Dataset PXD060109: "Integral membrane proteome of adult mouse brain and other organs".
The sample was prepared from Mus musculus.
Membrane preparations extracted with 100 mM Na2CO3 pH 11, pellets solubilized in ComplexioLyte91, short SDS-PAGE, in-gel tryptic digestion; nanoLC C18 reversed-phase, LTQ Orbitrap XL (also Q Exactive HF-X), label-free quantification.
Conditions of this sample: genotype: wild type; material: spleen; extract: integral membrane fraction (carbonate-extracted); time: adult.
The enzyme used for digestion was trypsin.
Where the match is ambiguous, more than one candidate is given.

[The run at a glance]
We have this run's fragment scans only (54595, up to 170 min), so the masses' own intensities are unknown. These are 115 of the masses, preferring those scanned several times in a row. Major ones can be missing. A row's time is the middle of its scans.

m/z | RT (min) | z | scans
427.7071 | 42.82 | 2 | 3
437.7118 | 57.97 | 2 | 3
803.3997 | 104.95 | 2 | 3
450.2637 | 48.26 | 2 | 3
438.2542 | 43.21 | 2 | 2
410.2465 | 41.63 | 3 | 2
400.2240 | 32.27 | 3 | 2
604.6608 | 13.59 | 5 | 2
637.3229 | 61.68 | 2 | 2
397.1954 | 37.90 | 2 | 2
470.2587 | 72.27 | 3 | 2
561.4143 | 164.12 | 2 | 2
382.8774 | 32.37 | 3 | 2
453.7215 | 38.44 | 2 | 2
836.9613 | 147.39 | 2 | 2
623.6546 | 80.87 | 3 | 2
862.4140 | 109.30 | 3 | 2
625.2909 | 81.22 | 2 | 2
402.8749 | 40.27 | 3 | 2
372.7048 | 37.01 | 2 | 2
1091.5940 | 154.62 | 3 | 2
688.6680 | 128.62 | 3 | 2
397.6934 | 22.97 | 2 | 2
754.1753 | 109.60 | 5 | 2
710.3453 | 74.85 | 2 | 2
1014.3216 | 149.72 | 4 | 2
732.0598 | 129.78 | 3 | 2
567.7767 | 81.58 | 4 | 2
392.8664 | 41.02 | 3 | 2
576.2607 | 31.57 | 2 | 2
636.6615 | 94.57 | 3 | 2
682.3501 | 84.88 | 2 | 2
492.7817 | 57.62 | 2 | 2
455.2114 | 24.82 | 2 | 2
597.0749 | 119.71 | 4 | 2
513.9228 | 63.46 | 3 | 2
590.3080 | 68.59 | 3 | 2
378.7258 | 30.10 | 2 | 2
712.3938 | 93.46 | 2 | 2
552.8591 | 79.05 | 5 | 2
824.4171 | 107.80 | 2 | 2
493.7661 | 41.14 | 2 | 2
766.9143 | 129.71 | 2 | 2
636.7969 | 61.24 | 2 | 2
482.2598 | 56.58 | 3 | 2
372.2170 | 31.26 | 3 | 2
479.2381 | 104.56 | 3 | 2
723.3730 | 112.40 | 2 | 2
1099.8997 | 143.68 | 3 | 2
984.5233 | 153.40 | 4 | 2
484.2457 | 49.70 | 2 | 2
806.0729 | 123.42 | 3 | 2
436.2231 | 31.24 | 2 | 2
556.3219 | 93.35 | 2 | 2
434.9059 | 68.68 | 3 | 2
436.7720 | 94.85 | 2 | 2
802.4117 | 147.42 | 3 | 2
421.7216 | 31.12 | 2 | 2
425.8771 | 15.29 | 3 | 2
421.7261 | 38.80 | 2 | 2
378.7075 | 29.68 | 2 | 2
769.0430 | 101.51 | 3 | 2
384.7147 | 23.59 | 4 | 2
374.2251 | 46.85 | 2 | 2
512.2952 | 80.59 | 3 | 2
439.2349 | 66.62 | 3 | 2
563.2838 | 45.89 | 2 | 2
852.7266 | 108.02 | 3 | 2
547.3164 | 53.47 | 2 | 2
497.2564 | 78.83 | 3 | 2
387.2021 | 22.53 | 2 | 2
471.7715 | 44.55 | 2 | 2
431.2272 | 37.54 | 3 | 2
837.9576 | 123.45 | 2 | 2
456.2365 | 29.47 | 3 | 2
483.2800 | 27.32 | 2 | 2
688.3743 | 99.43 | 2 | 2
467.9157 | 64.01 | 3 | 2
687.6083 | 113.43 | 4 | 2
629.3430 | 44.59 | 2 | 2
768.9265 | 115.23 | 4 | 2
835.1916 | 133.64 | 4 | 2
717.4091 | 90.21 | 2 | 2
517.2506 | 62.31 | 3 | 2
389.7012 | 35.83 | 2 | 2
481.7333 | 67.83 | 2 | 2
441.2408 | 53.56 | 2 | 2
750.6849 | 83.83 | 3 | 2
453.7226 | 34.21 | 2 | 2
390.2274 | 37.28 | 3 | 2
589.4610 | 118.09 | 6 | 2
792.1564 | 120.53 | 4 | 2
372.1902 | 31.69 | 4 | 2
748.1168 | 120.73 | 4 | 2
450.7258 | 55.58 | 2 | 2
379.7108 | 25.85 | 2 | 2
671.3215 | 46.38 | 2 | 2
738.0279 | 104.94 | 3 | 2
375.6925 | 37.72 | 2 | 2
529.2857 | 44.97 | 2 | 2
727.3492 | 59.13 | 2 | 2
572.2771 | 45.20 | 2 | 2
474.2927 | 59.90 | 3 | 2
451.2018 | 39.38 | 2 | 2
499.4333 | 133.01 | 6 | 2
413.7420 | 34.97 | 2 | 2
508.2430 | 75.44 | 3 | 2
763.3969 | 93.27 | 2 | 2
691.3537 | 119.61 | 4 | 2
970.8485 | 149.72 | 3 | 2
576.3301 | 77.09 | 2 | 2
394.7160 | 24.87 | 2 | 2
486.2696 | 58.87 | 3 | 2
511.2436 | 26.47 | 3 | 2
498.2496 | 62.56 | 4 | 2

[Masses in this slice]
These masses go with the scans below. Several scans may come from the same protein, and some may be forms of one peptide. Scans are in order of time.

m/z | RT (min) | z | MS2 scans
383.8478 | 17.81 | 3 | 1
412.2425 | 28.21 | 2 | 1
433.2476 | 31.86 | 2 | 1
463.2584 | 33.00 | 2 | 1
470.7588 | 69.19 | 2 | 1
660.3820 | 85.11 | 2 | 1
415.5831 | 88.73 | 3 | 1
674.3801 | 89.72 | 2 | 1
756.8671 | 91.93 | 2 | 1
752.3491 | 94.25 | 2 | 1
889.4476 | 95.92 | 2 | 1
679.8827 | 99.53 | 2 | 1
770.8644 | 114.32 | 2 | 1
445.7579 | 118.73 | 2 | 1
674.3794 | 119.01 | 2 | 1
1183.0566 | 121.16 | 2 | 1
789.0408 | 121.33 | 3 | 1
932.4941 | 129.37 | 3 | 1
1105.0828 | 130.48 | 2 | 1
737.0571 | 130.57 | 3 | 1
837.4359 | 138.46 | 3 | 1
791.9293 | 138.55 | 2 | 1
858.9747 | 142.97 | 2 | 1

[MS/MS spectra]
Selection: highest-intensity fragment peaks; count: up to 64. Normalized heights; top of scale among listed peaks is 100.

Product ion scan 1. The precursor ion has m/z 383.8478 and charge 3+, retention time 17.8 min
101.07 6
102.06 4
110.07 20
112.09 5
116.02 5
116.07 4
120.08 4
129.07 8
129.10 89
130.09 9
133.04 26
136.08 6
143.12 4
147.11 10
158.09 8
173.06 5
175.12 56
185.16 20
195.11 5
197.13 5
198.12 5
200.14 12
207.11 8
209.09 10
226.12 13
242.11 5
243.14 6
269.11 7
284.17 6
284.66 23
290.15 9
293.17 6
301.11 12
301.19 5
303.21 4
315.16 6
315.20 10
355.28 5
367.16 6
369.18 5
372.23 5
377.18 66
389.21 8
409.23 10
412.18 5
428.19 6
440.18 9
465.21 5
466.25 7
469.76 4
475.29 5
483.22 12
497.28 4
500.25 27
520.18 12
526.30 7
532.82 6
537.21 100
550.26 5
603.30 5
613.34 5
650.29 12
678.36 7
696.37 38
Likeliest peptide: AKDGQIC(+57.02)SDR (very strong)
Source protein: Integrin beta-5 (Itgb5, O70309)
Fragment assignments:
101.07 6 immonium Q
102.06 4 ?
110.07 20 ?
112.09 5 immonium R-NH3
116.02 5 ?
116.07 4 ?
120.08 4 ?
129.07 8 ?
129.10 89 ?
130.09 9 ?
133.04 26 immonium C(cam)
136.08 6 ?
143.12 4 ?
147.11 10 ?
158.09 8 y1-NH3
173.06 5 int. DG
175.12 56 y1
185.16 20 ?
195.11 5 ?
197.13 5 ?
198.12 5 ?
200.14 12 b2
207.11 8 ?
209.09 10 ?
226.12 13 ?
242.11 5 b5-NH3++
243.14 6 ?
269.11 7 y4++
284.17 6 ?
284.66 23 ?
290.15 9 y2
293.17 6 ?
301.11 12 int. DGQ
301.19 5 ?
303.21 4 ?
315.16 6 b3
315.20 10 ?
355.28 5 ?
367.16 6 ?
369.18 5 ?
372.23 5 ?
377.18 66 y3
389.21 8 ?
409.23 10 ?
412.18 5 ?
428.19 6 ?
440.18 9 ?
465.21 5 ?
466.25 7 ?
469.76 4 ?
475.29 5 ?
483.22 12 b5-NH3
497.28 4 ?
500.25 27 b5
520.18 12 y4-NH3
526.30 7 ?
532.82 6 ?
537.21 100 y4
550.26 5 ?
603.30 5 ?
613.34 5 b6
650.29 12 y5
678.36 7 ?
696.37 38 ?

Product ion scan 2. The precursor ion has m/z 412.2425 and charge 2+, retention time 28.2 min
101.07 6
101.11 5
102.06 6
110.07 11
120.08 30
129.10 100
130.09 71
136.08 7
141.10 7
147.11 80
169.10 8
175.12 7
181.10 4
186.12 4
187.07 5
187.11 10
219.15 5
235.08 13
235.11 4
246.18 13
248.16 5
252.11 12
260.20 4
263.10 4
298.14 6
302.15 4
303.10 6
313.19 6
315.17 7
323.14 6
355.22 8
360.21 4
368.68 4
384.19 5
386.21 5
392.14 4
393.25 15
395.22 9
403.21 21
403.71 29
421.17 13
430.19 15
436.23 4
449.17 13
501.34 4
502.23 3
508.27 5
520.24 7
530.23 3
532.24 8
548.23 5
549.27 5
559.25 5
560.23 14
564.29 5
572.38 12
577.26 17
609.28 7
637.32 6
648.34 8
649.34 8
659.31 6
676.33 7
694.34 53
Likeliest peptide: NHALQIK (very strong)
Source protein: GDP-Man:Man(3)GlcNAc(2)-PP-Dol alpha-1,2-mannosyltransferase (Alg11, Q3TZM9)
Fragment assignments:
101.07 6 immonium Q
101.11 5 immonium K
102.06 6 ?
110.07 11 immonium H
120.08 30 ?
129.10 100 y1-H2O
130.09 71 y1-NH3
136.08 7 ?
141.10 7 ?
147.11 80 y1
169.10 8 ?
175.12 7 ?
181.10 4 ?
186.12 4 ?
187.07 5 ?
187.11 10 ?
219.15 5 ?
235.08 13 b2-NH3
235.11 4 ?
246.18 13 ?
248.16 5 ?
252.11 12 b2
260.20 4 y2
263.10 4 ?
298.14 6 ?
302.15 4 ?
303.10 6 ?
313.19 6 int. ALQ
315.17 7 ?
323.14 6 b3
355.22 8 y6++
360.21 4 ?
368.68 4 ?
384.19 5 ?
386.21 5 ?
392.14 4 ?
393.25 15 ?
395.22 9 ?
403.21 21 ?
403.71 29 ?
421.17 13 ?
430.19 15 ?
436.23 4 b4
449.17 13 ?
501.34 4 y4
502.23 3 ?
508.27 5 ?
520.24 7 ?
530.23 3 ?
532.24 8 ?
548.23 5 ?
549.27 5 ?
559.25 5 ?
560.23 14 ?
564.29 5 b5
572.38 12 y5
577.26 17 ?
609.28 7 ?
637.32 6 ?
648.34 8 ?
649.34 8 ?
659.31 6 ?
676.33 7 ?
694.34 53 ?
Probably co-isolated: KGEDFVK/2 at m/z 411.72, with b2 186.12, y2 246.18, b3 315.17, y3 393.25, b4 430.19, y4 508.27, b5 577.26, y5 637.32, b6 676.33, y6 694.34

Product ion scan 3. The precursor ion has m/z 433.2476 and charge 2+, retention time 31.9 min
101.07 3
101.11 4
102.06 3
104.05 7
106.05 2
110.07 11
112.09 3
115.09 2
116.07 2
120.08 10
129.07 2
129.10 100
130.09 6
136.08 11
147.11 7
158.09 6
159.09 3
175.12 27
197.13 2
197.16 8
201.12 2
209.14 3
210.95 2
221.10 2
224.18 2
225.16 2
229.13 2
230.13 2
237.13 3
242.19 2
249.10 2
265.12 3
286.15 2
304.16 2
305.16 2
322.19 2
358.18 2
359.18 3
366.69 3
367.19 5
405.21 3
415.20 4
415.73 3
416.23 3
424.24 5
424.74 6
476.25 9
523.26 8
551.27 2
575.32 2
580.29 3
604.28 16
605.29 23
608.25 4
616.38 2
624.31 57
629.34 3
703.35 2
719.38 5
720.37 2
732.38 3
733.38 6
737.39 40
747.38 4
Likeliest peptide: KLTSNFR (very strong)
Source protein: Integrin beta-5 (Itgb5, O70309) (or a close relative)
Fragment assignments:
101.07 3 ?
101.11 4 a1
102.06 3 ?
104.05 7 ?
106.05 2 ?
110.07 11 ?
112.09 3 immonium R-NH3
115.09 2 ?
116.07 2 ?
120.08 10 immonium F
129.07 2 ?
129.10 100 ?
130.09 6 ?
136.08 11 ?
147.11 7 ?
158.09 6 y1-NH3
159.09 3 ?
175.12 27 y1
197.13 2 ?
197.16 8 ?
201.12 2 ?
209.14 3 ?
210.95 2 ?
221.10 2 ?
224.18 2 b2-H2O
225.16 2 b2-NH3
229.13 2 ?
230.13 2 ?
237.13 3 ?
242.19 2 b2
249.10 2 ?
265.12 3 ?
286.15 2 ?
304.16 2 ?
305.16 2 y2-NH3
322.19 2 y2
358.18 2 ?
359.18 3 ?
366.69 3 ?
367.19 5 ?
405.21 3 ?
415.20 4 ?
415.73 3 ?
416.23 3 ?
424.24 5 p-H2O++
424.74 6 p-NH3++
476.25 9 ?
523.26 8 y4
551.27 2 ?
575.32 2 ?
580.29 3 ?
604.28 16 ?
605.29 23 ?
608.25 4 ?
616.38 2 ?
624.31 57 y5
629.34 3 ?
703.35 2 ?
719.38 5 y6-H2O
720.37 2 y6-NH3
732.38 3 ?
733.38 6 ?
737.39 40 y6
747.38 4 ?

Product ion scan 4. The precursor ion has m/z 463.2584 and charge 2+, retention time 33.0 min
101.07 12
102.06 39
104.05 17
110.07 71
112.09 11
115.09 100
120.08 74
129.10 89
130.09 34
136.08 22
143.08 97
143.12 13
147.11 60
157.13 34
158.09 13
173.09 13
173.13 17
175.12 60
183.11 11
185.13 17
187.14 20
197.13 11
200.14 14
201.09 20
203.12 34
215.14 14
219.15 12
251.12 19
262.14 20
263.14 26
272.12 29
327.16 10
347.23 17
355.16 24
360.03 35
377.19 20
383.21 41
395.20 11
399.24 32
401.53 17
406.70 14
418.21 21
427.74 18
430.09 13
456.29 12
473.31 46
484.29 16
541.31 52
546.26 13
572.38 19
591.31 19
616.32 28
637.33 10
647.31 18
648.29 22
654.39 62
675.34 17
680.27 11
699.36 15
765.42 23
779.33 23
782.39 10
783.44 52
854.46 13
Likeliest peptide: AAELGHSLK (very strong)
Source protein: GDP-Man:Man(3)GlcNAc(2)-PP-Dol alpha-1,2-mannosyltransferase (Alg11, Q3TZM9)
Fragment assignments:
101.07 12 ?
102.06 39 immonium E
104.05 17 ?
110.07 71 immonium H
112.09 11 ?
115.09 100 a2
120.08 74 ?
129.10 89 y1-H2O
130.09 34 y1-NH3
136.08 22 ?
143.08 97 b2
143.12 13 ?
147.11 60 y1
157.13 34 ?
158.09 13 ?
173.09 13 ?
173.13 17 ?
175.12 60 ?
183.11 11 ?
185.13 17 ?
187.14 20 ?
197.13 11 ?
200.14 14 ?
201.09 20 ?
203.12 34 ?
215.14 14 ?
219.15 12 ?
251.12 19 ?
262.14 20 ?
263.14 26 ?
272.12 29 b3
327.16 10 ?
347.23 17 y3
355.16 24 ?
360.03 35 ?
377.19 20 ?
383.21 41 y7-H2O++
395.20 11 int. LGHS
399.24 32 ?
401.53 17 ?
406.70 14 ?
418.21 21 ?
427.74 18 y8++
430.09 13 ?
456.29 12 ?
473.31 46 ?
484.29 16 y4
541.31 52 y5
546.26 13 ?
572.38 19 ?
591.31 19 ?
616.32 28 ?
637.33 10 ?
647.31 18 ?
648.29 22 ?
654.39 62 y6
675.34 17 ?
680.27 11 ?
699.36 15 ?
765.42 23 y7-H2O
779.33 23 ?
782.39 10 ?
783.44 52 y7
854.46 13 y8

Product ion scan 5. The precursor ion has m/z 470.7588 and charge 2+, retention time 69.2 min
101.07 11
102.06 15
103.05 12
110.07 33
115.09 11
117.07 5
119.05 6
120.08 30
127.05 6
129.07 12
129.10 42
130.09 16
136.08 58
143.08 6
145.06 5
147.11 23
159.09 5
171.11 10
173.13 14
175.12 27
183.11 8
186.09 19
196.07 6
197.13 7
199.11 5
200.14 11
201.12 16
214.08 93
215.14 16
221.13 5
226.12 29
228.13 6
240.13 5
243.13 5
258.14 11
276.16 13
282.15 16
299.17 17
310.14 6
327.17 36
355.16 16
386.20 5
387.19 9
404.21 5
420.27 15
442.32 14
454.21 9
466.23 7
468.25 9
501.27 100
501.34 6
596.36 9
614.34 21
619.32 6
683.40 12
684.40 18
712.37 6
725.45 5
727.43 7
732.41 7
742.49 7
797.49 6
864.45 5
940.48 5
Likeliest peptide: (+27.99)-GQLLPQEK (strong)
Source protein: Immunoglobulin heavy constant mu (Ighm, P01872)
Fragment assignments:
101.07 11 immonium Q
102.06 15 immonium E
103.05 12 ?
110.07 33 ?
115.09 11 ?
117.07 5 ?
119.05 6 ?
120.08 30 ?
127.05 6 ?
129.07 12 ?
129.10 42 y1-H2O
130.09 16 y1-NH3
136.08 58 ?
143.08 6 ?
145.06 5 ?
147.11 23 y1
159.09 5 ?
171.11 10 ?
173.13 14 ?
175.12 27 ?
183.11 8 ?
186.09 19 a2
196.07 6 b2-H2O
197.13 7 ?
199.11 5 ?
200.14 11 ?
201.12 16 ?
214.08 93 b2
215.14 16 ?
221.13 5 ?
226.12 29 ?
228.13 6 ?
240.13 5 ?
243.13 5 ?
258.14 11 y2-H2O
276.16 13 y2
282.15 16 ?
299.17 17 a3
310.14 6 b3-NH3
327.17 36 b3
355.16 16 int. PQE
386.20 5 y3-H2O
387.19 9 y3-NH3
404.21 5 y3
420.27 15 ?
442.32 14 ?
454.21 9 ?
466.23 7 ?
468.25 9 int. LPQE
501.27 100 y4
501.34 6 ?
596.36 9 ?
614.34 21 ?
619.32 6 ?
683.40 12 ?
684.40 18 ?
712.37 6 ?
725.45 5 ?
727.43 7 y6
732.41 7 ?
742.49 7 ?
797.49 6 ?
864.45 5 ?
940.48 5 ?

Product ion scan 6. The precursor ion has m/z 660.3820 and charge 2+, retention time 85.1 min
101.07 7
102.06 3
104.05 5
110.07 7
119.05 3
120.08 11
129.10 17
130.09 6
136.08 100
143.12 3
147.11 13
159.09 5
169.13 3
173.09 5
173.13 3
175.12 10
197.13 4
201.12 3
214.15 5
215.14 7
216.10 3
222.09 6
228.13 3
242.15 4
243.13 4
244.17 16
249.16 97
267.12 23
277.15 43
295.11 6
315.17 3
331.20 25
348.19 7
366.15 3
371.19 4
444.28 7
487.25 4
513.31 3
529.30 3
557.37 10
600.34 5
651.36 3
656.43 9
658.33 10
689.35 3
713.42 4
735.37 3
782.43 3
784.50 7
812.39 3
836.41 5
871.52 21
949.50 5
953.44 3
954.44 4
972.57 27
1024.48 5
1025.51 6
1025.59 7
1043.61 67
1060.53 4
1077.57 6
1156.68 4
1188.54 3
Likeliest peptide: YLATSQVLLSPK (very strong)
Source protein: Immunoglobulin heavy constant mu (Ighm, P01872)
Fragment assignments:
101.07 7 immonium Q
102.06 3 ?
104.05 5 ?
110.07 7 ?
119.05 3 ?
120.08 11 ?
129.10 17 y1-H2O
130.09 6 y1-NH3
136.08 100 immonium Y
143.12 3 ?
147.11 13 y1
159.09 5 ?
169.13 3 ?
173.09 5 int. AT
173.13 3 int. LS-CO
175.12 10 ?
197.13 4 ?
201.12 3 int. LS
214.15 5 ?
215.14 7 ?
216.10 3 int. SQ
222.09 6 ?
228.13 3 int. QV
242.15 4 ?
243.13 4 ?
244.17 16 y2
249.16 97 a2
267.12 23 ?
277.15 43 b2
295.11 6 ?
315.17 3 int. SQV
331.20 25 y3
348.19 7 b3
366.15 3 ?
371.19 4 ?
444.28 7 y4
487.25 4 ?
513.31 3 y10-H2O++
529.30 3 ?
557.37 10 y5
600.34 5 ?
651.36 3 ?
656.43 9 y6
658.33 10 ?
689.35 3 ?
713.42 4 ?
735.37 3 ?
782.43 3 ?
784.50 7 y7
812.39 3 ?
836.41 5 ?
871.52 21 y8
949.50 5 ?
953.44 3 ?
954.44 4 ?
972.57 27 y9
1024.48 5 ?
1025.51 6 ?
1025.59 7 ?
1043.61 67 y10
1060.53 4 ?
1077.57 6 ?
1156.68 4 y11
1188.54 3 ?

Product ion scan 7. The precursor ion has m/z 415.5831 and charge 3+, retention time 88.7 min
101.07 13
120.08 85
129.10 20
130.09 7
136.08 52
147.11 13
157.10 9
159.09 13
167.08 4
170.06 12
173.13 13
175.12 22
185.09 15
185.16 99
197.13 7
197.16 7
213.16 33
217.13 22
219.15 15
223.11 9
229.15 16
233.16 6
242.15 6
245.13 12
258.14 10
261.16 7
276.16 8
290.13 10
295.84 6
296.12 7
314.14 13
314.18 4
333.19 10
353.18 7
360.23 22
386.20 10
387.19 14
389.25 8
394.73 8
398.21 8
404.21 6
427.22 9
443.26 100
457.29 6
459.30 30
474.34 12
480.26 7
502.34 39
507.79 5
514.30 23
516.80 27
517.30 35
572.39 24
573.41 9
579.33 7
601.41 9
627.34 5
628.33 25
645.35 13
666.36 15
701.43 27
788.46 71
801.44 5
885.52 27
Likeliest peptide: unassigned
A peptide near this m/z would explain some peaks: KLFLVQLQEK/3 at m/z 415.92, with y1 147.11, y2 276.16, b3 389.25, y3 404.21, b4 502.34, y4 517.30, b5 601.41

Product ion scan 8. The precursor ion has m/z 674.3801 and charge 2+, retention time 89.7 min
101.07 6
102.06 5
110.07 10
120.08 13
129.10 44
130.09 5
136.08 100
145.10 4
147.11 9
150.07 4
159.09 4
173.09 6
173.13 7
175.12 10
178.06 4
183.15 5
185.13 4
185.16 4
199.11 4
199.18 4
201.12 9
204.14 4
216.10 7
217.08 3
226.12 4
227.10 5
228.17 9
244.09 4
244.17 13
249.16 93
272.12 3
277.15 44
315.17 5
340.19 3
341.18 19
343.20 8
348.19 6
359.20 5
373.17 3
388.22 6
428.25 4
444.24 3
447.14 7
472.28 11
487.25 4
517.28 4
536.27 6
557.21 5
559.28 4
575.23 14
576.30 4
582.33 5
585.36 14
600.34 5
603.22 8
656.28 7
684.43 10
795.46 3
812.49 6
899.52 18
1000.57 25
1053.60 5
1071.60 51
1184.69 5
Compared with scan 6, the neutral mass is about 28.00 Da heavier. The peaks in common include that scan's b2, b3, y1 and y2. Moved by the same mass: that scan's y3 to 359.20, y4 to 472.28, y5 to 585.36, y6 to 684.43, y7 to 812.49.
Likeliest peptide: YLATSQVLLS(+27.99)PK (strong)
Source protein: Immunoglobulin heavy constant mu (Ighm, P01872)
Fragment assignments:
101.07 6 immonium Q
102.06 5 ?
110.07 10 ?
120.08 13 ?
129.10 44 y1-H2O
130.09 5 y1-NH3
136.08 100 immonium Y
145.10 4 int. AT-CO
147.11 9 y1
150.07 4 ?
159.09 4 ?
173.09 6 int. AT
173.13 7 ?
175.12 10 ?
178.06 4 ?
183.15 5 ?
185.13 4 int. LA
185.16 4 ?
199.11 4 ?
199.18 4 ?
201.12 9 ?
204.14 4 ?
216.10 7 int. SQ
217.08 3 ?
226.12 4 ?
227.10 5 ?
228.17 9 ?
244.09 4 ?
244.17 13 y2
249.16 93 a2
272.12 3 ?
277.15 44 b2
315.17 5 int. SQV
340.19 3 ?
341.18 19 y3-H2O
343.20 8 ?
348.19 6 b3
359.20 5 y3
373.17 3 ?
388.22 6 ?
428.25 4 int. SQVL
444.24 3 ?
447.14 7 ?
472.28 11 y4
487.25 4 ?
517.28 4 ?
536.27 6 b5
557.21 5 ?
559.28 4 ?
575.23 14 ?
576.30 4 ?
582.33 5 ?
585.36 14 y5
600.34 5 ?
603.22 8 ?
656.28 7 ?
684.43 10 y6
795.46 3 y7-NH3
812.49 6 y7
899.52 18 y8
1000.57 25 y9
1053.60 5 y10-H2O
1071.60 51 y10
1184.69 5 y11

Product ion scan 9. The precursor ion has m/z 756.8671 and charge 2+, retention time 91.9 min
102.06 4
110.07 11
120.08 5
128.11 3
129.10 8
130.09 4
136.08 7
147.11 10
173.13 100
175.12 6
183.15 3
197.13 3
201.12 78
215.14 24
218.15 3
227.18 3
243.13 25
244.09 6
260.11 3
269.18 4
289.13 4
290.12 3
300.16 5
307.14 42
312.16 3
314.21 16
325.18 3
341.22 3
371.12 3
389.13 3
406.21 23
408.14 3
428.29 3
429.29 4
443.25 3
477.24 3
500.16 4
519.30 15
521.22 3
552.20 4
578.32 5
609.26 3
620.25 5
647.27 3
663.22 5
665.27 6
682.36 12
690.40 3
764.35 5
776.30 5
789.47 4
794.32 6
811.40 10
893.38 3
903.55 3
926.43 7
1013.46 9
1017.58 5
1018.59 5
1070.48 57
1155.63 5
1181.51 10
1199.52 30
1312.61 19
Likeliest peptide: SILEGSDEYLVC(+57.02)K (very strong)
Source protein: Immunoglobulin heavy constant mu (Ighm, P01872)
Fragment assignments:
102.06 4 immonium E
110.07 11 ?
120.08 5 ?
128.11 3 ?
129.10 8 y1-H2O
130.09 4 y1-NH3
136.08 7 immonium Y
147.11 10 y1
173.13 100 a2
175.12 6 ?
183.15 3 ?
197.13 3 ?
201.12 78 b2
215.14 24 int. LE-CO
218.15 3 ?
227.18 3 int. IL
243.13 25 int. LE
244.09 6 ?
260.11 3 int. VC(+57.02)
269.18 4 ?
289.13 4 y2-H2O
290.12 3 y2-NH3
300.16 5 int. LEG
307.14 42 y2
312.16 3 ?
314.21 16 b3
325.18 3 ?
341.22 3 ?
371.12 3 ?
389.13 3 int. EGSD
406.21 23 y3
408.14 3 int. DEY
428.29 3 ?
429.29 4 ?
443.25 3 b4
477.24 3 ?
500.16 4 ?
519.30 15 y4
521.22 3 int. DEYL
552.20 4 ?
578.32 5 ?
609.26 3 ?
620.25 5 ?
647.27 3 ?
663.22 5 ?
665.27 6 ?
682.36 12 y5
690.40 3 ?
764.35 5 ?
776.30 5 ?
789.47 4 ?
794.32 6 ?
811.40 10 y6
893.38 3 ?
903.55 3 ?
926.43 7 y7
1013.46 9 y8
1017.58 5 ?
1018.59 5 ?
1070.48 57 y9
1155.63 5 ?
1181.51 10 y10-H2O
1199.52 30 y10
1312.61 19 y11

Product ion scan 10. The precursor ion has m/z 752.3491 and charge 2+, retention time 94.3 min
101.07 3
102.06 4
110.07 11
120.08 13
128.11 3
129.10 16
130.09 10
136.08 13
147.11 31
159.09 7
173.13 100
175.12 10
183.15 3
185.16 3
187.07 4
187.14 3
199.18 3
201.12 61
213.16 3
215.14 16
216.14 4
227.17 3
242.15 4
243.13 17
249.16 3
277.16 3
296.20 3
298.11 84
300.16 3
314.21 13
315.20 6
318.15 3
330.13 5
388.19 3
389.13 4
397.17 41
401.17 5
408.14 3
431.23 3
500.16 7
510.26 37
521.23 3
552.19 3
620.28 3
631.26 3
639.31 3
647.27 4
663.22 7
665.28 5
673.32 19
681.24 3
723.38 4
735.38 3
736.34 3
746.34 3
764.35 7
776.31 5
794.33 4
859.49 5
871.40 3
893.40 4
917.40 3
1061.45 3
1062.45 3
Relative to scan 9, the neutral mass is about 9.04 Da lighter. The peaks in common include that scan's b2, b3 and y1. Moved by the same mass: that scan's y2 to 298.11, y3 to 397.17, y4 to 510.26, y5 to 673.32, y7 to 917.40.
Likeliest peptide: SILEGSDEYLVC(+47.98)K (moderate)
Source protein: Immunoglobulin heavy constant mu (Ighm, P01872), if the peptide is right
Fragment assignments:
101.07 3 ?
102.06 4 immonium E
110.07 11 ?
120.08 13 ?
128.11 3 ?
129.10 16 y1-H2O
130.09 10 y1-NH3
136.08 13 immonium Y
147.11 31 y1
159.09 7 ?
173.13 100 a2
175.12 10 ?
183.15 3 ?
185.16 3 int. LV-CO
187.07 4 int. EG
187.14 3 ?
199.18 3 int. IL-CO
201.12 61 b2
213.16 3 int. LV
215.14 16 int. LE-CO
216.14 4 ?
227.17 3 int. IL
242.15 4 ?
243.13 17 int. LE
249.16 3 int. YL-CO
277.16 3 int. YL
296.20 3 b3-H2O
298.11 84 y2
300.16 3 int. LEG
314.21 13 b3
315.20 6 ?
318.15 3 ?
330.13 5 ?
388.19 3 ?
389.13 4 int. EGSD
397.17 41 y3
401.17 5 ?
408.14 3 int. DEY
431.23 3 ?
500.16 7 ?
510.26 37 y4
521.23 3 ?
552.19 3 ?
620.28 3 ?
631.26 3 ?
639.31 3 ?
647.27 4 ?
663.22 7 ?
665.28 5 ?
673.32 19 y5
681.24 3 ?
723.38 4 ?
735.38 3 ?
736.34 3 ?
746.34 3 ?
764.35 7 ?
776.31 5 ?
794.33 4 ?
859.49 5 ?
871.40 3 ?
893.40 4 ?
917.40 3 y7
1061.45 3 y9
1062.45 3 y9 M+1

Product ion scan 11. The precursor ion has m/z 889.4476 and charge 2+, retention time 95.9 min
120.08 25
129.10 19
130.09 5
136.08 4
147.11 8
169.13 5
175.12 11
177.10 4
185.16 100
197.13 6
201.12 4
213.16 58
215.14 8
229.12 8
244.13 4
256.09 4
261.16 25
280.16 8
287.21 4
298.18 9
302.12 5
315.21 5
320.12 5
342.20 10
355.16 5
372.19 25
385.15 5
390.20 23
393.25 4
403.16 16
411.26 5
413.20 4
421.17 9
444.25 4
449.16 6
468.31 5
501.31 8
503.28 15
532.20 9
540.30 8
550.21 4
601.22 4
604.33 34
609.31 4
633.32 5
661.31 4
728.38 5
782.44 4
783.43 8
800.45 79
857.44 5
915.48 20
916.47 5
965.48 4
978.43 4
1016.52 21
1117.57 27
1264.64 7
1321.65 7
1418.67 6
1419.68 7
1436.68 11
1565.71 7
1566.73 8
Likeliest peptide: LVES(+27.99)GFTTDPVTIENK (strong)
Source protein: Immunoglobulin heavy constant mu (Ighm, P01872)
Fragment assignments:
120.08 25 immonium F
129.10 19 y1-H2O
130.09 5 y1-NH3
136.08 4 ?
147.11 8 y1
169.13 5 int. PV-CO
175.12 11 ?
177.10 4 ?
185.16 100 a2
197.13 6 int. PV
201.12 4 int. VT
213.16 58 b2
215.14 8 int. TI
229.12 8 int. VE
244.13 4 y2-NH3
256.09 4 ?
261.16 25 y2
280.16 8 int. PVT-H2O
287.21 4 ?
298.18 9 int. PVT
302.12 5 ?
315.21 5 ?
320.12 5 int. S(+27.99)GF
342.20 10 b3
355.16 5 ?
372.19 25 y3-H2O
385.15 5 ?
390.20 23 y3
393.25 4 ?
403.16 16 ?
411.26 5 int. PVTI
413.20 4 int. TDPV
421.17 9 int. S(+27.99)GFT
444.25 4 ?
449.16 6 int. ES(+27.99)GF
468.31 5 ?
501.31 8 ?
503.28 15 y4
532.20 9 ?
540.30 8 int. PVTIE
550.21 4 ?
601.22 4 ?
604.33 34 y5
609.31 4 ?
633.32 5 a6
661.31 4 b6
728.38 5 ?
782.44 4 y7-H2O
783.43 8 y7-NH3
800.45 79 y7
857.44 5 ?
915.48 20 y8
916.47 5 ?
965.48 4 ?
978.43 4 b9
1016.52 21 y9
1117.57 27 y10
1264.64 7 y11
1321.65 7 y12
1418.67 6 y13-H2O
1419.68 7 y13-NH3
1436.68 11 y13
1565.71 7 y14
1566.73 8 ?

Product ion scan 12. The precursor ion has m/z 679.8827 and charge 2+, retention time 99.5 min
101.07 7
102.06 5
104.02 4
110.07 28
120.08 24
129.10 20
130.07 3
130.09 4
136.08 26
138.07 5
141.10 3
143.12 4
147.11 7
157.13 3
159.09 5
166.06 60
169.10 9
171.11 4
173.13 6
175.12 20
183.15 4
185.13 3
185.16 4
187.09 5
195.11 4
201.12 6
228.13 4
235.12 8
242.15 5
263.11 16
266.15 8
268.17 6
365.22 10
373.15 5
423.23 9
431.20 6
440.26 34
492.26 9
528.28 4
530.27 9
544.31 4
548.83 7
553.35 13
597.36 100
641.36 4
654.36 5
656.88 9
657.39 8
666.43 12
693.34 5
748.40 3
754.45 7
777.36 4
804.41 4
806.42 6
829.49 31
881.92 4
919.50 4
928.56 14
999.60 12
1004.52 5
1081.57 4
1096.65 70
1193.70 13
Likeliest peptide: (+27.99)-HPPAVYLLPPAR (moderate)
Source protein: Immunoglobulin heavy constant mu (Ighm, P01872), if the peptide is right
Fragment assignments:
101.07 7 ?
102.06 5 ?
104.02 4 ?
110.07 28 immonium H
120.08 24 ?
129.10 20 ?
130.07 3 ?
130.09 4 ?
136.08 26 immonium Y
138.07 5 a1
141.10 3 int. PA-CO
143.12 4 int. AV-CO
147.11 7 ?
157.13 3 ?
159.09 5 ?
166.06 60 b1
169.10 9 int. PA
171.11 4 int. AV
173.13 6 ?
175.12 20 y1
183.15 4 ?
185.13 3 ?
185.16 4 ?
187.09 5 ?
195.11 4 int. PP
201.12 6 ?
228.13 4 ?
235.12 8 a2
242.15 5 ?
263.11 16 b2
266.15 8 int. PPA
268.17 6 int. PAV
365.22 10 int. PPAV
373.15 5 ?
423.23 9 y4-NH3
431.20 6 b4
440.26 34 y4
492.26 9 ?
528.28 4 int. PPAVY
530.27 9 b5
544.31 4 int. PAVYL
548.83 7 y10++
553.35 13 y5
597.36 100 y11++
641.36 4 int. PPAVYL
654.36 5 ?
656.88 9 ?
657.39 8 int. PAVYLL
666.43 12 y6
693.34 5 b6
748.40 3 ?
754.45 7 ?
777.36 4 ?
804.41 4 ?
806.42 6 b7
829.49 31 y7
881.92 4 ?
919.50 4 b8
928.56 14 y8
999.60 12 y9
1004.52 5 ?
1081.57 4 ?
1096.65 70 y10
1193.70 13 y11

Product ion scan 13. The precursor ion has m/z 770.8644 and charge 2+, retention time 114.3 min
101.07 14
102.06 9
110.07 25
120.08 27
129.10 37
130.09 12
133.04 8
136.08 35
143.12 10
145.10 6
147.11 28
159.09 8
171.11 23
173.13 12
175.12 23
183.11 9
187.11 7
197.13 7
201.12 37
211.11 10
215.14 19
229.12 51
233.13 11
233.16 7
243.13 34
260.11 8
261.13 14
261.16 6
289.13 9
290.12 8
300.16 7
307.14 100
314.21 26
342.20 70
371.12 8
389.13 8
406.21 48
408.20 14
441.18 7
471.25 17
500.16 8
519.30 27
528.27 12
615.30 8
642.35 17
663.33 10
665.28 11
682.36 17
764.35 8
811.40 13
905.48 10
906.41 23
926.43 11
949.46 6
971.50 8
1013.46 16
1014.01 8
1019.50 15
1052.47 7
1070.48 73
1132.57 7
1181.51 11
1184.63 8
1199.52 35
Relative to scan 9, the neutral mass is about 27.99 Da heavier. The peaks in common include that scan's y3, y4, y5, y6, y7, y8, y9 and y10. Shifted by that mass: scan 9's b2 to 229.12, b3 to 342.20, b4 to 471.25.
Likeliest peptide: (+27.99)-SILEGSDEYLVC(+57.02)K (strong)
Source protein: Immunoglobulin heavy constant mu (Ighm, P01872)
Fragment assignments:
101.07 14 ?
102.06 9 immonium E
110.07 25 ?
120.08 27 ?
129.10 37 y1-H2O
130.09 12 y1-NH3
133.04 8 immonium C(cam)
136.08 35 immonium Y
143.12 10 ?
145.10 6 ?
147.11 28 y1
159.09 8 ?
171.11 23 ?
173.13 12 ?
175.12 23 ?
183.11 9 ?
187.11 7 ?
197.13 7 ?
201.12 37 a2
211.11 10 b2-H2O
215.14 19 int. LE-CO
229.12 51 b2
233.13 11 ?
233.16 7 ?
243.13 34 int. LE
260.11 8 int. VC(+57.02)
261.13 14 ?
261.16 6 ?
289.13 9 y2-H2O
290.12 8 y2-NH3
300.16 7 int. LEG
307.14 100 y2
314.21 26 a3
342.20 70 b3
371.12 8 ?
389.13 8 int. EGSD
406.21 48 y3
408.20 14 ?
441.18 7 ?
471.25 17 b4
500.16 8 ?
519.30 27 y4
528.27 12 b5
615.30 8 b6
642.35 17 ?
663.33 10 ?
665.28 11 ?
682.36 17 y5
764.35 8 ?
811.40 13 y6
905.48 10 ?
906.41 23 ?
926.43 11 y7
949.46 6 ?
971.50 8 ?
1013.46 16 y8
1014.01 8 ?
1019.50 15 ?
1052.47 7 y9-H2O
1070.48 73 y9
1132.57 7 ?
1181.51 11 y10-H2O
1184.63 8 ?
1199.52 35 y10

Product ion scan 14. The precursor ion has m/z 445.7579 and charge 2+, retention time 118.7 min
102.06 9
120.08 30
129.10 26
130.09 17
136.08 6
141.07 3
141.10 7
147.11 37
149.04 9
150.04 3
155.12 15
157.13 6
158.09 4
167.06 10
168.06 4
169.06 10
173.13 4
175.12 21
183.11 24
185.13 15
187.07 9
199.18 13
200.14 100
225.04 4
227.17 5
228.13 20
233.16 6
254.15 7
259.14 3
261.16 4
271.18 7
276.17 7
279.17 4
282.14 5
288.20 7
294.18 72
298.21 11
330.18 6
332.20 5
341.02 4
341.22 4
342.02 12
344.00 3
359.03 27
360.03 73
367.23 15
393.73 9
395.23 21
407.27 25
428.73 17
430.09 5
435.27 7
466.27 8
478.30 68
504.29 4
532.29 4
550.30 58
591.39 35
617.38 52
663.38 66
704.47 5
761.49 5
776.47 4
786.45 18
Likeliest peptide: NLLDFLR (very strong)
Source protein: Angiopoietin-1 receptor (Tek, Q02858) (or a close relative)
Fragment assignments:
102.06 9 ?
120.08 30 immonium F
129.10 26 ?
130.09 17 ?
136.08 6 ?
141.07 3 ?
141.10 7 ?
147.11 37 ?
149.04 9 ?
150.04 3 ?
155.12 15 ?
157.13 6 ?
158.09 4 y1-NH3
167.06 10 ?
168.06 4 ?
169.06 10 ?
173.13 4 ?
175.12 21 y1
183.11 24 ?
185.13 15 ?
187.07 9 ?
199.18 13 ?
200.14 100 a2
225.04 4 ?
227.17 5 ?
228.13 20 b2
233.16 6 ?
254.15 7 ?
259.14 3 ?
261.16 4 ?
271.18 7 y2-NH3
276.17 7 ?
279.17 4 ?
282.14 5 ?
288.20 7 y2
294.18 72 ?
298.21 11 ?
330.18 6 ?
332.20 5 y5++
341.02 4 ?
341.22 4 b3
342.02 12 ?
344.00 3 ?
359.03 27 ?
360.03 73 ?
367.23 15 ?
393.73 9 ?
395.23 21 ?
407.27 25 ?
428.73 17 ?
430.09 5 ?
435.27 7 y3
466.27 8 ?
478.30 68 ?
504.29 4 ?
532.29 4 y4-H2O
550.30 58 y4
591.39 35 ?
617.38 52 ?
663.38 66 y5
704.47 5 ?
761.49 5 ?
776.47 4 y6
786.45 18 ?

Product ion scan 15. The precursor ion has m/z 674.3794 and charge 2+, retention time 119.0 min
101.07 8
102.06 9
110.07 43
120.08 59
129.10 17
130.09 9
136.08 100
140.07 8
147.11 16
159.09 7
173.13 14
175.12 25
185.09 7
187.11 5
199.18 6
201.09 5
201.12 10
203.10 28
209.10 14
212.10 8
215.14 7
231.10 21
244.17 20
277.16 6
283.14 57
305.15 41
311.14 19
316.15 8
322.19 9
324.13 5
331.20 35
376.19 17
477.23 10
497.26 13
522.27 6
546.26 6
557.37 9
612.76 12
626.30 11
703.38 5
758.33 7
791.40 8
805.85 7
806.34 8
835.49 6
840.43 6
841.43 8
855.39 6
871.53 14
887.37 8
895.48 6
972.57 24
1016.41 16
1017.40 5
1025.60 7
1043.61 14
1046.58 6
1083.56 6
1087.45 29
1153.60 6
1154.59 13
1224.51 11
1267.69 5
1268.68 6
Against scan 6, the neutral mass is about 27.99 Da heavier. Shared peaks include scan 6's y1, y2, y3, y5, y8, y9 and y10. Shifted by that mass: that scan's b2 to 305.15, b3 to 376.19.
Likeliest peptide: (+27.99)-YLATSQVLLSPK (moderate)
Source protein: Immunoglobulin heavy constant mu (Ighm, P01872), if the peptide is right
Fragment assignments:
101.07 8 immonium Q
102.06 9 ?
110.07 43 ?
120.08 59 ?
129.10 17 y1-H2O
130.09 9 y1-NH3
136.08 100 immonium Y
140.07 8 ?
147.11 16 y1
159.09 7 ?
173.13 14 ?
175.12 25 ?
185.09 7 ?
187.11 5 ?
199.18 6 ?
201.09 5 ?
201.12 10 ?
203.10 28 ?
209.10 14 ?
212.10 8 ?
215.14 7 ?
231.10 21 ?
244.17 20 y2
277.16 6 a2
283.14 57 ?
305.15 41 b2
311.14 19 ?
316.15 8 ?
322.19 9 ?
324.13 5 ?
331.20 35 y3
376.19 17 b3
477.23 10 b4
497.26 13 ?
522.27 6 ?
546.26 6 b5-H2O
557.37 9 y5
612.76 12 ?
626.30 11 ?
703.38 5 ?
758.33 7 ?
791.40 8 b7
805.85 7 ?
806.34 8 ?
835.49 6 ?
840.43 6 ?
841.43 8 ?
855.39 6 ?
871.53 14 y8
887.37 8 ?
895.48 6 ?
972.57 24 y9
1016.41 16 ?
1017.40 5 ?
1025.60 7 y10-H2O
1043.61 14 y10
1046.58 6 ?
1083.56 6 ?
1087.45 29 ?
1153.60 6 ?
1154.59 13 ?
1224.51 11 ?
1267.69 5 ?
1268.68 6 ?

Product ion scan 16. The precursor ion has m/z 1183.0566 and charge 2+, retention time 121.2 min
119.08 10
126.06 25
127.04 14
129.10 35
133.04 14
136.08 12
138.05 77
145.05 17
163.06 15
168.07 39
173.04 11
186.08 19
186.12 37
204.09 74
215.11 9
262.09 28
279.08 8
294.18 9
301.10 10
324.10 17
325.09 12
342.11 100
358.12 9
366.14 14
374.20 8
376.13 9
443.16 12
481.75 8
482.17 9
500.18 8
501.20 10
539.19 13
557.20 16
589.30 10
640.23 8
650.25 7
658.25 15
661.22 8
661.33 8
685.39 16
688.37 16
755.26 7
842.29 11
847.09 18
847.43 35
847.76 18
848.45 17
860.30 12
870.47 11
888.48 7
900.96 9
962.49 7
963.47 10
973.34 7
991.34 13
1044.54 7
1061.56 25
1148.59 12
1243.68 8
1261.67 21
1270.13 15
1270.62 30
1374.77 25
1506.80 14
Likeliest peptide: STGKPTLYNVSLIMSDTGGTC(+57.02)Y (very strong)
Source protein: Immunoglobulin heavy constant mu (Ighm, P01872)
Fragment assignments:
119.08 10 ?
126.06 25 ?
127.04 14 ?
129.10 35 ?
133.04 14 immonium C(cam)
136.08 12 immonium Y
138.05 77 ?
145.05 17 ?
163.06 15 ?
168.07 39 ?
173.04 11 ?
186.08 19 ?
186.12 37 ?
204.09 74 ?
215.11 9 ?
262.09 28 ?
279.08 8 ?
294.18 9 ?
301.10 10 ?
324.10 17 y2-H2O
325.09 12 ?
342.11 100 y2
358.12 9 ?
366.14 14 ?
374.20 8 b4
376.13 9 int. GGTC(+57.02)
443.16 12 y3
481.75 8 ?
482.17 9 y4-H2O
500.18 8 y4
501.20 10 ?
539.19 13 y5-H2O
557.20 16 y5
589.30 10 int. PTLYN
640.23 8 y6-H2O
650.25 7 ?
658.25 15 y6
661.22 8 ?
661.33 8 ?
685.39 16 b7
688.37 16 int. PTLYNV
755.26 7 y7-H2O
842.29 11 y8-H2O
847.09 18 ?
847.43 35 ?
847.76 18 ?
848.45 17 b8
860.30 12 y8
870.47 11 ?
888.48 7 ?
900.96 9 ?
962.49 7 b9
963.47 10 ?
973.34 7 y9-H2O
991.34 13 y9
1044.54 7 b10-NH3
1061.56 25 b10
1148.59 12 b11
1243.68 8 b12-H2O
1261.67 21 b12
1270.13 15 ?
1270.62 30 ?
1374.77 25 b13
1506.80 14 ?

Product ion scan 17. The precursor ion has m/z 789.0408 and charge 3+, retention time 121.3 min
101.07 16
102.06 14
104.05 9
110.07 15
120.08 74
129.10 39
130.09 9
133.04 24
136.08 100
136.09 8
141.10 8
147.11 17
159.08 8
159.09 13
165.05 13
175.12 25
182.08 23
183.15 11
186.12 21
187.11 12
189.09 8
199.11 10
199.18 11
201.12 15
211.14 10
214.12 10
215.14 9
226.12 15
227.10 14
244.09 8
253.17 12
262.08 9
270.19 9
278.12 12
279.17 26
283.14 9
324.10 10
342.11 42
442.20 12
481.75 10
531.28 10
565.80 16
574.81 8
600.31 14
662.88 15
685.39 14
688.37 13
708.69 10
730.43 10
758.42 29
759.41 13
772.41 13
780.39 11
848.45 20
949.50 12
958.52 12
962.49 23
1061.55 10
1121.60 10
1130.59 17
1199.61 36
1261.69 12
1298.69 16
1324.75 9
Same neutral mass as scan 16, at another charge and at about the same time. Shared peaks include scan 16's b7, b8, b9, b10, b12 and y2.
Likeliest peptide: STGKPTLYNVSLIMSDTGGTC(+57.02)Y (strong)
Source protein: Immunoglobulin heavy constant mu (Ighm, P01872)
Fragment assignments:
101.07 16 ?
102.06 14 ?
104.05 9 immonium M
110.07 15 ?
120.08 74 ?
129.10 39 ?
130.09 9 ?
133.04 24 immonium C(cam)
136.08 100 immonium Y
136.09 8 ?
141.10 8 ?
147.11 17 ?
159.08 8 ?
159.09 13 ?
165.05 13 ?
175.12 25 ?
182.08 23 y1
183.15 11 ?
186.12 21 ?
187.11 12 ?
189.09 8 b2
199.11 10 ?
199.18 11 ?
201.12 15 ?
211.14 10 ?
214.12 10 ?
215.14 9 ?
226.12 15 ?
227.10 14 ?
244.09 8 ?
253.17 12 ?
262.08 9 ?
270.19 9 ?
278.12 12 ?
279.17 26 ?
283.14 9 ?
324.10 10 y2-H2O
342.11 42 y2
442.20 12 ?
481.75 10 b9++
531.28 10 b10++
565.80 16 b11-H2O++
574.81 8 b11++
600.31 14 ?
662.88 15 ?
685.39 14 b7
688.37 13 ?
708.69 10 ?
730.43 10 ?
758.42 29 ?
759.41 13 ?
772.41 13 ?
780.39 11 ?
848.45 20 b8
949.50 12 ?
958.52 12 ?
962.49 23 b9
1061.55 10 b10
1121.60 10 ?
1130.59 17 b11-H2O
1199.61 36 ?
1261.69 12 b12
1298.69 16 ?
1324.75 9 ?

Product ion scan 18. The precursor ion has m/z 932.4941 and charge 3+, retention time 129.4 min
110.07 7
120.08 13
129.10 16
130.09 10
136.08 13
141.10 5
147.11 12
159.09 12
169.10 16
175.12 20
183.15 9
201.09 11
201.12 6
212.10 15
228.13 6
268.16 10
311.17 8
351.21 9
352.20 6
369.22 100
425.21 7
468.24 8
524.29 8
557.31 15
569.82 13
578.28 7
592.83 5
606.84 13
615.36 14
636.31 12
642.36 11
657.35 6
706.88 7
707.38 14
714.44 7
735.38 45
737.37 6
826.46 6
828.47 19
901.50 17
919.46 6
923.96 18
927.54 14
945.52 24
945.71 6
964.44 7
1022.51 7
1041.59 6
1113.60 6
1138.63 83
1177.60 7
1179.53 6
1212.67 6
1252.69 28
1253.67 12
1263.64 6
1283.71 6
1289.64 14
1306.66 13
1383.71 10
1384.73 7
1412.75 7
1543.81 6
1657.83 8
Likeliest peptide: NRDLHVPIPAVAEMNPNVNVFVPPR (very strong)
Source protein: Immunoglobulin heavy constant mu (Ighm, P01872)
Fragment assignments:
110.07 7 immonium H
120.08 13 immonium F
129.10 16 ?
130.09 10 ?
136.08 13 ?
141.10 5 int. PA-CO
147.11 12 ?
159.09 12 ?
169.10 16 int. PA
175.12 20 y1
183.15 9 ?
201.09 11 int. AE
201.12 6 ?
212.10 15 int. NP
228.13 6 ?
268.16 10 int. PAV
311.17 8 int. PNV
351.21 9 y3-H2O
352.20 6 y3-NH3
369.22 100 y3
425.21 7 int. NPNV
468.24 8 ?
524.29 8 ?
557.31 15 b10++
569.82 13 y10++
578.28 7 ?
592.83 5 ?
606.84 13 b11++
615.36 14 y5
636.31 12 b5
642.36 11 b12++
657.35 6 ?
706.88 7 b13++
707.38 14 ?
714.44 7 y6
735.38 45 b6
737.37 6 ?
826.46 6 ?
828.47 19 y7
901.50 17 ?
919.46 6 ?
923.96 18 ?
927.54 14 y8
945.52 24 b8
945.71 6 ?
964.44 7 ?
1022.51 7 ?
1041.59 6 y9
1113.60 6 b10
1138.63 83 y10
1177.60 7 ?
1179.53 6 ?
1212.67 6 b11
1252.69 28 y11
1253.67 12 b23-H2O++
1263.64 6 ?
1283.71 6 b12
1289.64 14 ?
1306.66 13 ?
1383.71 10 y12
1384.73 7 ?
1412.75 7 b13
1543.81 6 b14
1657.83 8 b15

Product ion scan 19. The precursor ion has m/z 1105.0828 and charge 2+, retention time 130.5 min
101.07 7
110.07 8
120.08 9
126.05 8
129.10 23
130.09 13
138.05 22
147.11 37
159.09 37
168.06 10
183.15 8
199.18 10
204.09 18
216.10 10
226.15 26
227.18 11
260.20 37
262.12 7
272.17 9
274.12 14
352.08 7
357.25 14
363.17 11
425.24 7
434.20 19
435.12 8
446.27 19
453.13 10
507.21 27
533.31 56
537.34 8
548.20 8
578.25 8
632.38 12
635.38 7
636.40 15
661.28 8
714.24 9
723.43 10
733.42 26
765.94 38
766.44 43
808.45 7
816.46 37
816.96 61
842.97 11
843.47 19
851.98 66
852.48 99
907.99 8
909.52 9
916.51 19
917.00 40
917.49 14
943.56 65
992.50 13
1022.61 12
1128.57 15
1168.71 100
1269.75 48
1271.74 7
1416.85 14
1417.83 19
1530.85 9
Likeliest peptide: LIC(+47.98)EATNFTPKPITVSWLK (strong)
Source protein: Immunoglobulin heavy constant mu (Ighm, P01872)
Fragment assignments:
101.07 7 ?
110.07 8 ?
120.08 9 immonium F
126.05 8 ?
129.10 23 y1-H2O
130.09 13 y1-NH3
138.05 22 ?
147.11 37 y1
159.09 37 immonium W
168.06 10 ?
183.15 8 ?
199.18 10 a2
204.09 18 ?
216.10 10 int. TN
226.15 26 int. PK
227.18 11 b2
260.20 37 y2
262.12 7 int. NF
272.17 9 ?
274.12 14 int. SW
352.08 7 int. C(+47.98)EA
357.25 14 ?
363.17 11 int. TNF
425.24 7 ?
434.20 19 int. ATNF
435.12 8 ?
446.27 19 y3
453.13 10 int. C(+47.98)EAT
507.21 27 b4
533.31 56 y4
537.34 8 int. PKPIT
548.20 8 ?
578.25 8 b5
632.38 12 y5
635.38 7 y11++
636.40 15 int. PKPITV
661.28 8 b6-H2O
714.24 9 ?
723.43 10 ?
733.42 26 y6
765.94 38 y13++
766.44 43 y13++ M+1
808.45 7 ?
816.46 37 y14++
816.96 61 y14++ M+1
842.97 11 y15-H2O++
843.47 19 y15-NH3++
851.98 66 y15++
852.48 99 y15++ M+1
907.99 8 y16-NH3++
909.52 9 ?
916.51 19 y16++
917.00 40 y16++ M+1
917.49 14 ?
943.56 65 y8
992.50 13 ?
1022.61 12 ?
1128.57 15 ?
1168.71 100 y10
1269.75 48 y11
1271.74 7 ?
1416.85 14 ?
1417.83 19 ?
1530.85 9 y13

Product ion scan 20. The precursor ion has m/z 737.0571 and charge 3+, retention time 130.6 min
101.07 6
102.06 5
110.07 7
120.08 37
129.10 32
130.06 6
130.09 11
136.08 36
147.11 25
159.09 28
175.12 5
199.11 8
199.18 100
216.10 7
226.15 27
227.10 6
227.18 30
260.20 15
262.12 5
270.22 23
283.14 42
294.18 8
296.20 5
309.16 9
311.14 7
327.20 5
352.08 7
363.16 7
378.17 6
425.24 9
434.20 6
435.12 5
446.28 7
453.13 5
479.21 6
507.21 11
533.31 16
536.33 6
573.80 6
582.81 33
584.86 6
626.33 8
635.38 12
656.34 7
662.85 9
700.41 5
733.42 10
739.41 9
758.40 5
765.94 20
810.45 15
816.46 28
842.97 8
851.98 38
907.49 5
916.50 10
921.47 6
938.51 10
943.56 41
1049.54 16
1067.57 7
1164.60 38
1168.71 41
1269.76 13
The same neutral mass as scan 19, in a different charge state and at about the same time. The peaks in common include that scan's y8, y10, y11, y11++, y13++, y14++, y15++ and y16++.
Likeliest peptide: LIC(+47.98)EATNFTPKPITVSWLK (strong)
Source protein: Immunoglobulin heavy constant mu (Ighm, P01872)
Fragment assignments:
101.07 6 ?
102.06 5 immonium E
110.07 7 ?
120.08 37 immonium F
129.10 32 y1-H2O
130.06 6 ?
130.09 11 y1-NH3
136.08 36 ?
147.11 25 y1
159.09 28 immonium W
175.12 5 ?
199.11 8 int. TP
199.18 100 a2
216.10 7 int. TN
226.15 27 int. PK
227.10 6 ?
227.18 30 b2
260.20 15 y2
262.12 5 int. NF
270.22 23 ?
283.14 42 ?
294.18 8 ?
296.20 5 ?
309.16 9 ?
311.14 7 ?
327.20 5 int. TPK
352.08 7 int. C(+47.98)EA
363.16 7 int. TNF
378.17 6 b3
425.24 9 ?
434.20 6 int. ATNF
435.12 5 ?
446.28 7 y3
453.13 5 int. C(+47.98)EAT
479.21 6 a4
507.21 11 b4
533.31 16 y4
536.33 6 y9++
573.80 6 ?
582.81 33 ?
584.86 6 y10++
626.33 8 ?
635.38 12 y11++
656.34 7 ?
662.85 9 ?
700.41 5 ?
733.42 10 y6
739.41 9 ?
758.40 5 ?
765.94 20 y13++
810.45 15 ?
816.46 28 y14++
842.97 8 y15-H2O++
851.98 38 y15++
907.49 5 y16-H2O++
916.50 10 y16++
921.47 6 ?
938.51 10 ?
943.56 41 y8
1049.54 16 ?
1067.57 7 ?
1164.60 38 ?
1168.71 41 y10
1269.76 13 y11

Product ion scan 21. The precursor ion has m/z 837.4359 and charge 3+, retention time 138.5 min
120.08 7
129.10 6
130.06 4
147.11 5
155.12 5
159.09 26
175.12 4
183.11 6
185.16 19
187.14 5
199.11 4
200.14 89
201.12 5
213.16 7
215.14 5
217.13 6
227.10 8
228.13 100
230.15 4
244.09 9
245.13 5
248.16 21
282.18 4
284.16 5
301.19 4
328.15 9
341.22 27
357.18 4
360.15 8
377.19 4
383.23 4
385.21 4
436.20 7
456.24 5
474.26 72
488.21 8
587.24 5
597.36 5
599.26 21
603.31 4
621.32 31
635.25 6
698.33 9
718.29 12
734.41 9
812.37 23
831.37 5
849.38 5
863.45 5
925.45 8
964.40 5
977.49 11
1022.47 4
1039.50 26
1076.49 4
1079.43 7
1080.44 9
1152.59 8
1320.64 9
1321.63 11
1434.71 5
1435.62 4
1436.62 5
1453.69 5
Likeliest peptide: VISTLTISEIDWLNLNVYTC(+57.02)R (very strong)
Source protein: Immunoglobulin heavy constant mu (Ighm, P01872)
Fragment assignments:
120.08 7 ?
129.10 6 ?
130.06 4 ?
147.11 5 ?
155.12 5 ?
159.09 26 immonium W
175.12 4 y1
183.11 6 ?
185.16 19 a2
187.14 5 ?
199.11 4 ?
200.14 89 ?
201.12 5 ?
213.16 7 b2
215.14 5 ?
217.13 6 ?
227.10 8 ?
228.13 100 ?
230.15 4 ?
244.09 9 ?
245.13 5 ?
248.16 21 ?
282.18 4 b3-H2O
284.16 5 ?
301.19 4 ?
328.15 9 ?
341.22 27 ?
357.18 4 ?
360.15 8 ?
377.19 4 ?
383.23 4 b4-H2O
385.21 4 ?
436.20 7 y3
456.24 5 ?
474.26 72 ?
488.21 8 ?
587.24 5 ?
597.36 5 b6-H2O
599.26 21 y4
603.31 4 ?
621.32 31 ?
635.25 6 ?
698.33 9 y5
718.29 12 ?
734.41 9 ?
812.37 23 y6
831.37 5 ?
849.38 5 ?
863.45 5 ?
925.45 8 y7
964.40 5 ?
977.49 11 ?
1022.47 4 y8-NH3
1039.50 26 y8
1076.49 4 ?
1079.43 7 ?
1080.44 9 ?
1152.59 8 y9
1320.64 9 y10-H2O
1321.63 11 y10-NH3
1434.71 5 ?
1435.62 4 ?
1436.62 5 ?
1453.69 5 y11
Probably co-isolated: NIIPFDQM(+15.99)TIDDLNEIFPETK/3 at m/z 837.08, with y1 147.11, b2 228.13, y2 248.16, b3 341.22, y4 474.26, y5 621.32, y6 734.41, y7 863.45, y8 977.49

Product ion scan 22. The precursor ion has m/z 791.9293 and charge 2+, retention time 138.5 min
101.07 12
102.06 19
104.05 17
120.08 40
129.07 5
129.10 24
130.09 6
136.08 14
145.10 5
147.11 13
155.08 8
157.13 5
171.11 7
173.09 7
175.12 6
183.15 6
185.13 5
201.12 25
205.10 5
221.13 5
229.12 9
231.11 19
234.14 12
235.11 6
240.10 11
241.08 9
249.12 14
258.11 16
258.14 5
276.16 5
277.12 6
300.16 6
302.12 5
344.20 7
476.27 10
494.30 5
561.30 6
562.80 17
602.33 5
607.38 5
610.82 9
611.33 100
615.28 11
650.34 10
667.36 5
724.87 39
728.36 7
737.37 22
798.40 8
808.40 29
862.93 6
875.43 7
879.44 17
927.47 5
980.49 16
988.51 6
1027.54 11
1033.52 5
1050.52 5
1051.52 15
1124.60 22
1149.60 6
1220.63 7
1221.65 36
Likeliest peptide: FTIPPSFADIFLSK (very strong)
Source protein: Immunoglobulin heavy constant mu (Ighm, P01872)
Fragment assignments:
101.07 12 ?
102.06 19 ?
104.05 17 ?
120.08 40 immonium F
129.07 5 ?
129.10 24 y1-H2O
130.09 6 y1-NH3
136.08 14 ?
145.10 5 ?
147.11 13 y1
155.08 8 ?
157.13 5 ?
171.11 7 ?
173.09 7 ?
175.12 6 ?
183.15 6 ?
185.13 5 ?
201.12 25 ?
205.10 5 ?
221.13 5 a2
229.12 9 ?
231.11 19 b2-H2O
234.14 12 y2
235.11 6 ?
240.10 11 ?
241.08 9 ?
249.12 14 b2
258.11 16 ?
258.14 5 ?
276.16 5 ?
277.12 6 ?
300.16 6 int. ADI
302.12 5 ?
344.20 7 b3-H2O
476.27 10 ?
494.30 5 y4
561.30 6 ?
562.80 17 y10++
602.33 5 y11-H2O++
607.38 5 y5
610.82 9 ?
611.33 100 y11++
615.28 11 int. PPSFAD
650.34 10 ?
667.36 5 ?
724.87 39 ?
728.36 7 ?
737.37 22 ?
798.40 8 ?
808.40 29 ?
862.93 6 ?
875.43 7 ?
879.44 17 ?
927.47 5 ?
980.49 16 ?
988.51 6 ?
1027.54 11 y9
1033.52 5 ?
1050.52 5 ?
1051.52 15 ?
1124.60 22 y10
1149.60 6 ?
1220.63 7 ?
1221.65 36 y11

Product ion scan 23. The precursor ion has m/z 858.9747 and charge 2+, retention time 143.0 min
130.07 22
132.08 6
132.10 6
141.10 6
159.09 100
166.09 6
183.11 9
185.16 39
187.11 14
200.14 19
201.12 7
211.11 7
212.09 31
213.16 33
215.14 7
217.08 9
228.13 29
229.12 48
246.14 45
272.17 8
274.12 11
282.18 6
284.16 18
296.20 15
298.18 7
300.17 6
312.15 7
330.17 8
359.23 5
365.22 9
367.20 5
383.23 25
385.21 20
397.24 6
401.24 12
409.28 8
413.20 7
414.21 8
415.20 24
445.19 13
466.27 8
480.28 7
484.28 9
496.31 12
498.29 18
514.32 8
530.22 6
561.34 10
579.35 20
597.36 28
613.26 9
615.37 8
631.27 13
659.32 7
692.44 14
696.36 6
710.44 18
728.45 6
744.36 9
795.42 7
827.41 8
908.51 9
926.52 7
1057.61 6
Against scan 21, this peptide measures about 793.35 Da lighter. The peaks in common include that scan's b2. Moved by the same mass: that scan's y7 to 132.10 (y1 here), y8 to 246.14 (y2 here), y9 to 359.23 (y3 here).
Likeliest peptide: VISTLTISEIDWLNL (very strong)
Source protein: Immunoglobulin heavy constant mu (Ighm, P01872)
Fragment assignments:
130.07 22 ?
132.08 6 ?
132.10 6 y1
141.10 6 ?
159.09 100 immonium W
166.09 6 ?
183.11 9 int. IS-H2O
185.16 39 a2
187.11 14 ?
200.14 19 ?
201.12 7 int. IS
211.11 7 ?
212.09 31 ?
213.16 33 b2
215.14 7 int. TL
217.08 9 int. SE
228.13 29 y2-H2O
229.12 48 y2-NH3
246.14 45 y2
272.17 8 ?
274.12 11 ?
282.18 6 b3-H2O
284.16 18 ?
296.20 15 ?
298.18 7 ?
300.17 6 ?
312.15 7 int. ISE-H2O
330.17 8 int. ISE
359.23 5 y3
365.22 9 ?
367.20 5 ?
383.23 25 b4-H2O
385.21 20 ?
397.24 6 ?
401.24 12 b4
409.28 8 ?
413.20 7 ?
414.21 8 int. WLN
415.20 24 int. IDW
445.19 13 int. SEID
466.27 8 ?
480.28 7 ?
484.28 9 ?
496.31 12 b5-H2O
498.29 18 ?
514.32 8 b5
530.22 6 ?
561.34 10 ?
579.35 20 ?
597.36 28 b6-H2O
613.26 9 ?
615.37 8 b6
631.27 13 ?
659.32 7 ?
692.44 14 ?
696.36 6 ?
710.44 18 b7-H2O
728.45 6 b7
744.36 9 ?
795.42 7 ?
827.41 8 ?
908.51 9 ?
926.52 7 b9-H2O
1057.61 6 b10

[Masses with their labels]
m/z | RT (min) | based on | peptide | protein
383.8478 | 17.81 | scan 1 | AKDGQIC(+57.02)SDR | Itgb5
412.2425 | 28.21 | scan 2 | NHALQIK | Alg11
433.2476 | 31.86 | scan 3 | KLTSNFR | Itgb5 (or a close relative)
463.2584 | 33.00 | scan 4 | AAELGHSLK | Alg11
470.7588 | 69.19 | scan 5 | (+27.99)-GQLLPQEK | Ighm
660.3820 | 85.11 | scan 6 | YLATSQVLLSPK | Ighm
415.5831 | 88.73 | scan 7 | unknown | -
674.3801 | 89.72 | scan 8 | YLATSQVLLS(+27.99)PK | Ighm
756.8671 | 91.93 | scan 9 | SILEGSDEYLVC(+57.02)K | Ighm
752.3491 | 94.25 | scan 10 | SILEGSDEYLVC(+47.98)K (uncertain) | Ighm, if the peptide is right
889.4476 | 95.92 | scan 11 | LVES(+27.99)GFTTDPVTIENK | Ighm
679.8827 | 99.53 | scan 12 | (+27.99)-HPPAVYLLPPAR (uncertain) | Ighm, if the peptide is right
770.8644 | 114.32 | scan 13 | (+27.99)-SILEGSDEYLVC(+57.02)K | Ighm
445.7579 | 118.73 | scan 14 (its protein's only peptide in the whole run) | NLLDFLR | Tek (or a close relative) (rests on one peptide)
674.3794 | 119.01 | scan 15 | (+27.99)-YLATSQVLLSPK (uncertain) | Ighm, if the peptide is right
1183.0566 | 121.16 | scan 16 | STGKPTLYNVSLIMSDTGGTC(+57.02)Y | Ighm
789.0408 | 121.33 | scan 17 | STGKPTLYNVSLIMSDTGGTC(+57.02)Y | Ighm
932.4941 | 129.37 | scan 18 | NRDLHVPIPAVAEMNPNVNVFVPPR | Ighm
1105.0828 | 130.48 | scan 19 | LIC(+47.98)EATNFTPKPITVSWLK | Ighm
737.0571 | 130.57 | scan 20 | LIC(+47.98)EATNFTPKPITVSWLK | Ighm
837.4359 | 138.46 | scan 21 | VISTLTISEIDWLNLNVYTC(+57.02)R | Ighm
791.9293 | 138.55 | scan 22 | FTIPPSFADIFLSK | Ighm
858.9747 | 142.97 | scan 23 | VISTLTISEIDWLNL | Ighm

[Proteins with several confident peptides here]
- Scans 1 and 3: 2 peptides of Integrin beta-5 (Itgb5, O70309). These scans cover residues 170-176 and 596-605 of its 798 residues. 1 of the peptides could also come from a close relative.
- Scans 2 and 4: 2 peptides of GDP-Man:Man(3)GlcNAc(2)-PP-Dol alpha-1,2-mannosyltransferase (Alg11, Q3TZM9). These scans cover residues 314-320 and 330-338 of its 492 residues.
- Scans 5, 6, 8, 9, 11, 13, 16, 17, 18, 19, 20, 21, 22 and 23: 10 peptides of Immunoglobulin heavy constant mu (Ighm, P01872). These scans cover residues 65-89, 96-120, 133-151, 155-170, 179-199, 226-239, 370-377 and 433-454 of its 454 residues. Scans 10, 12 and 15 may belong here too.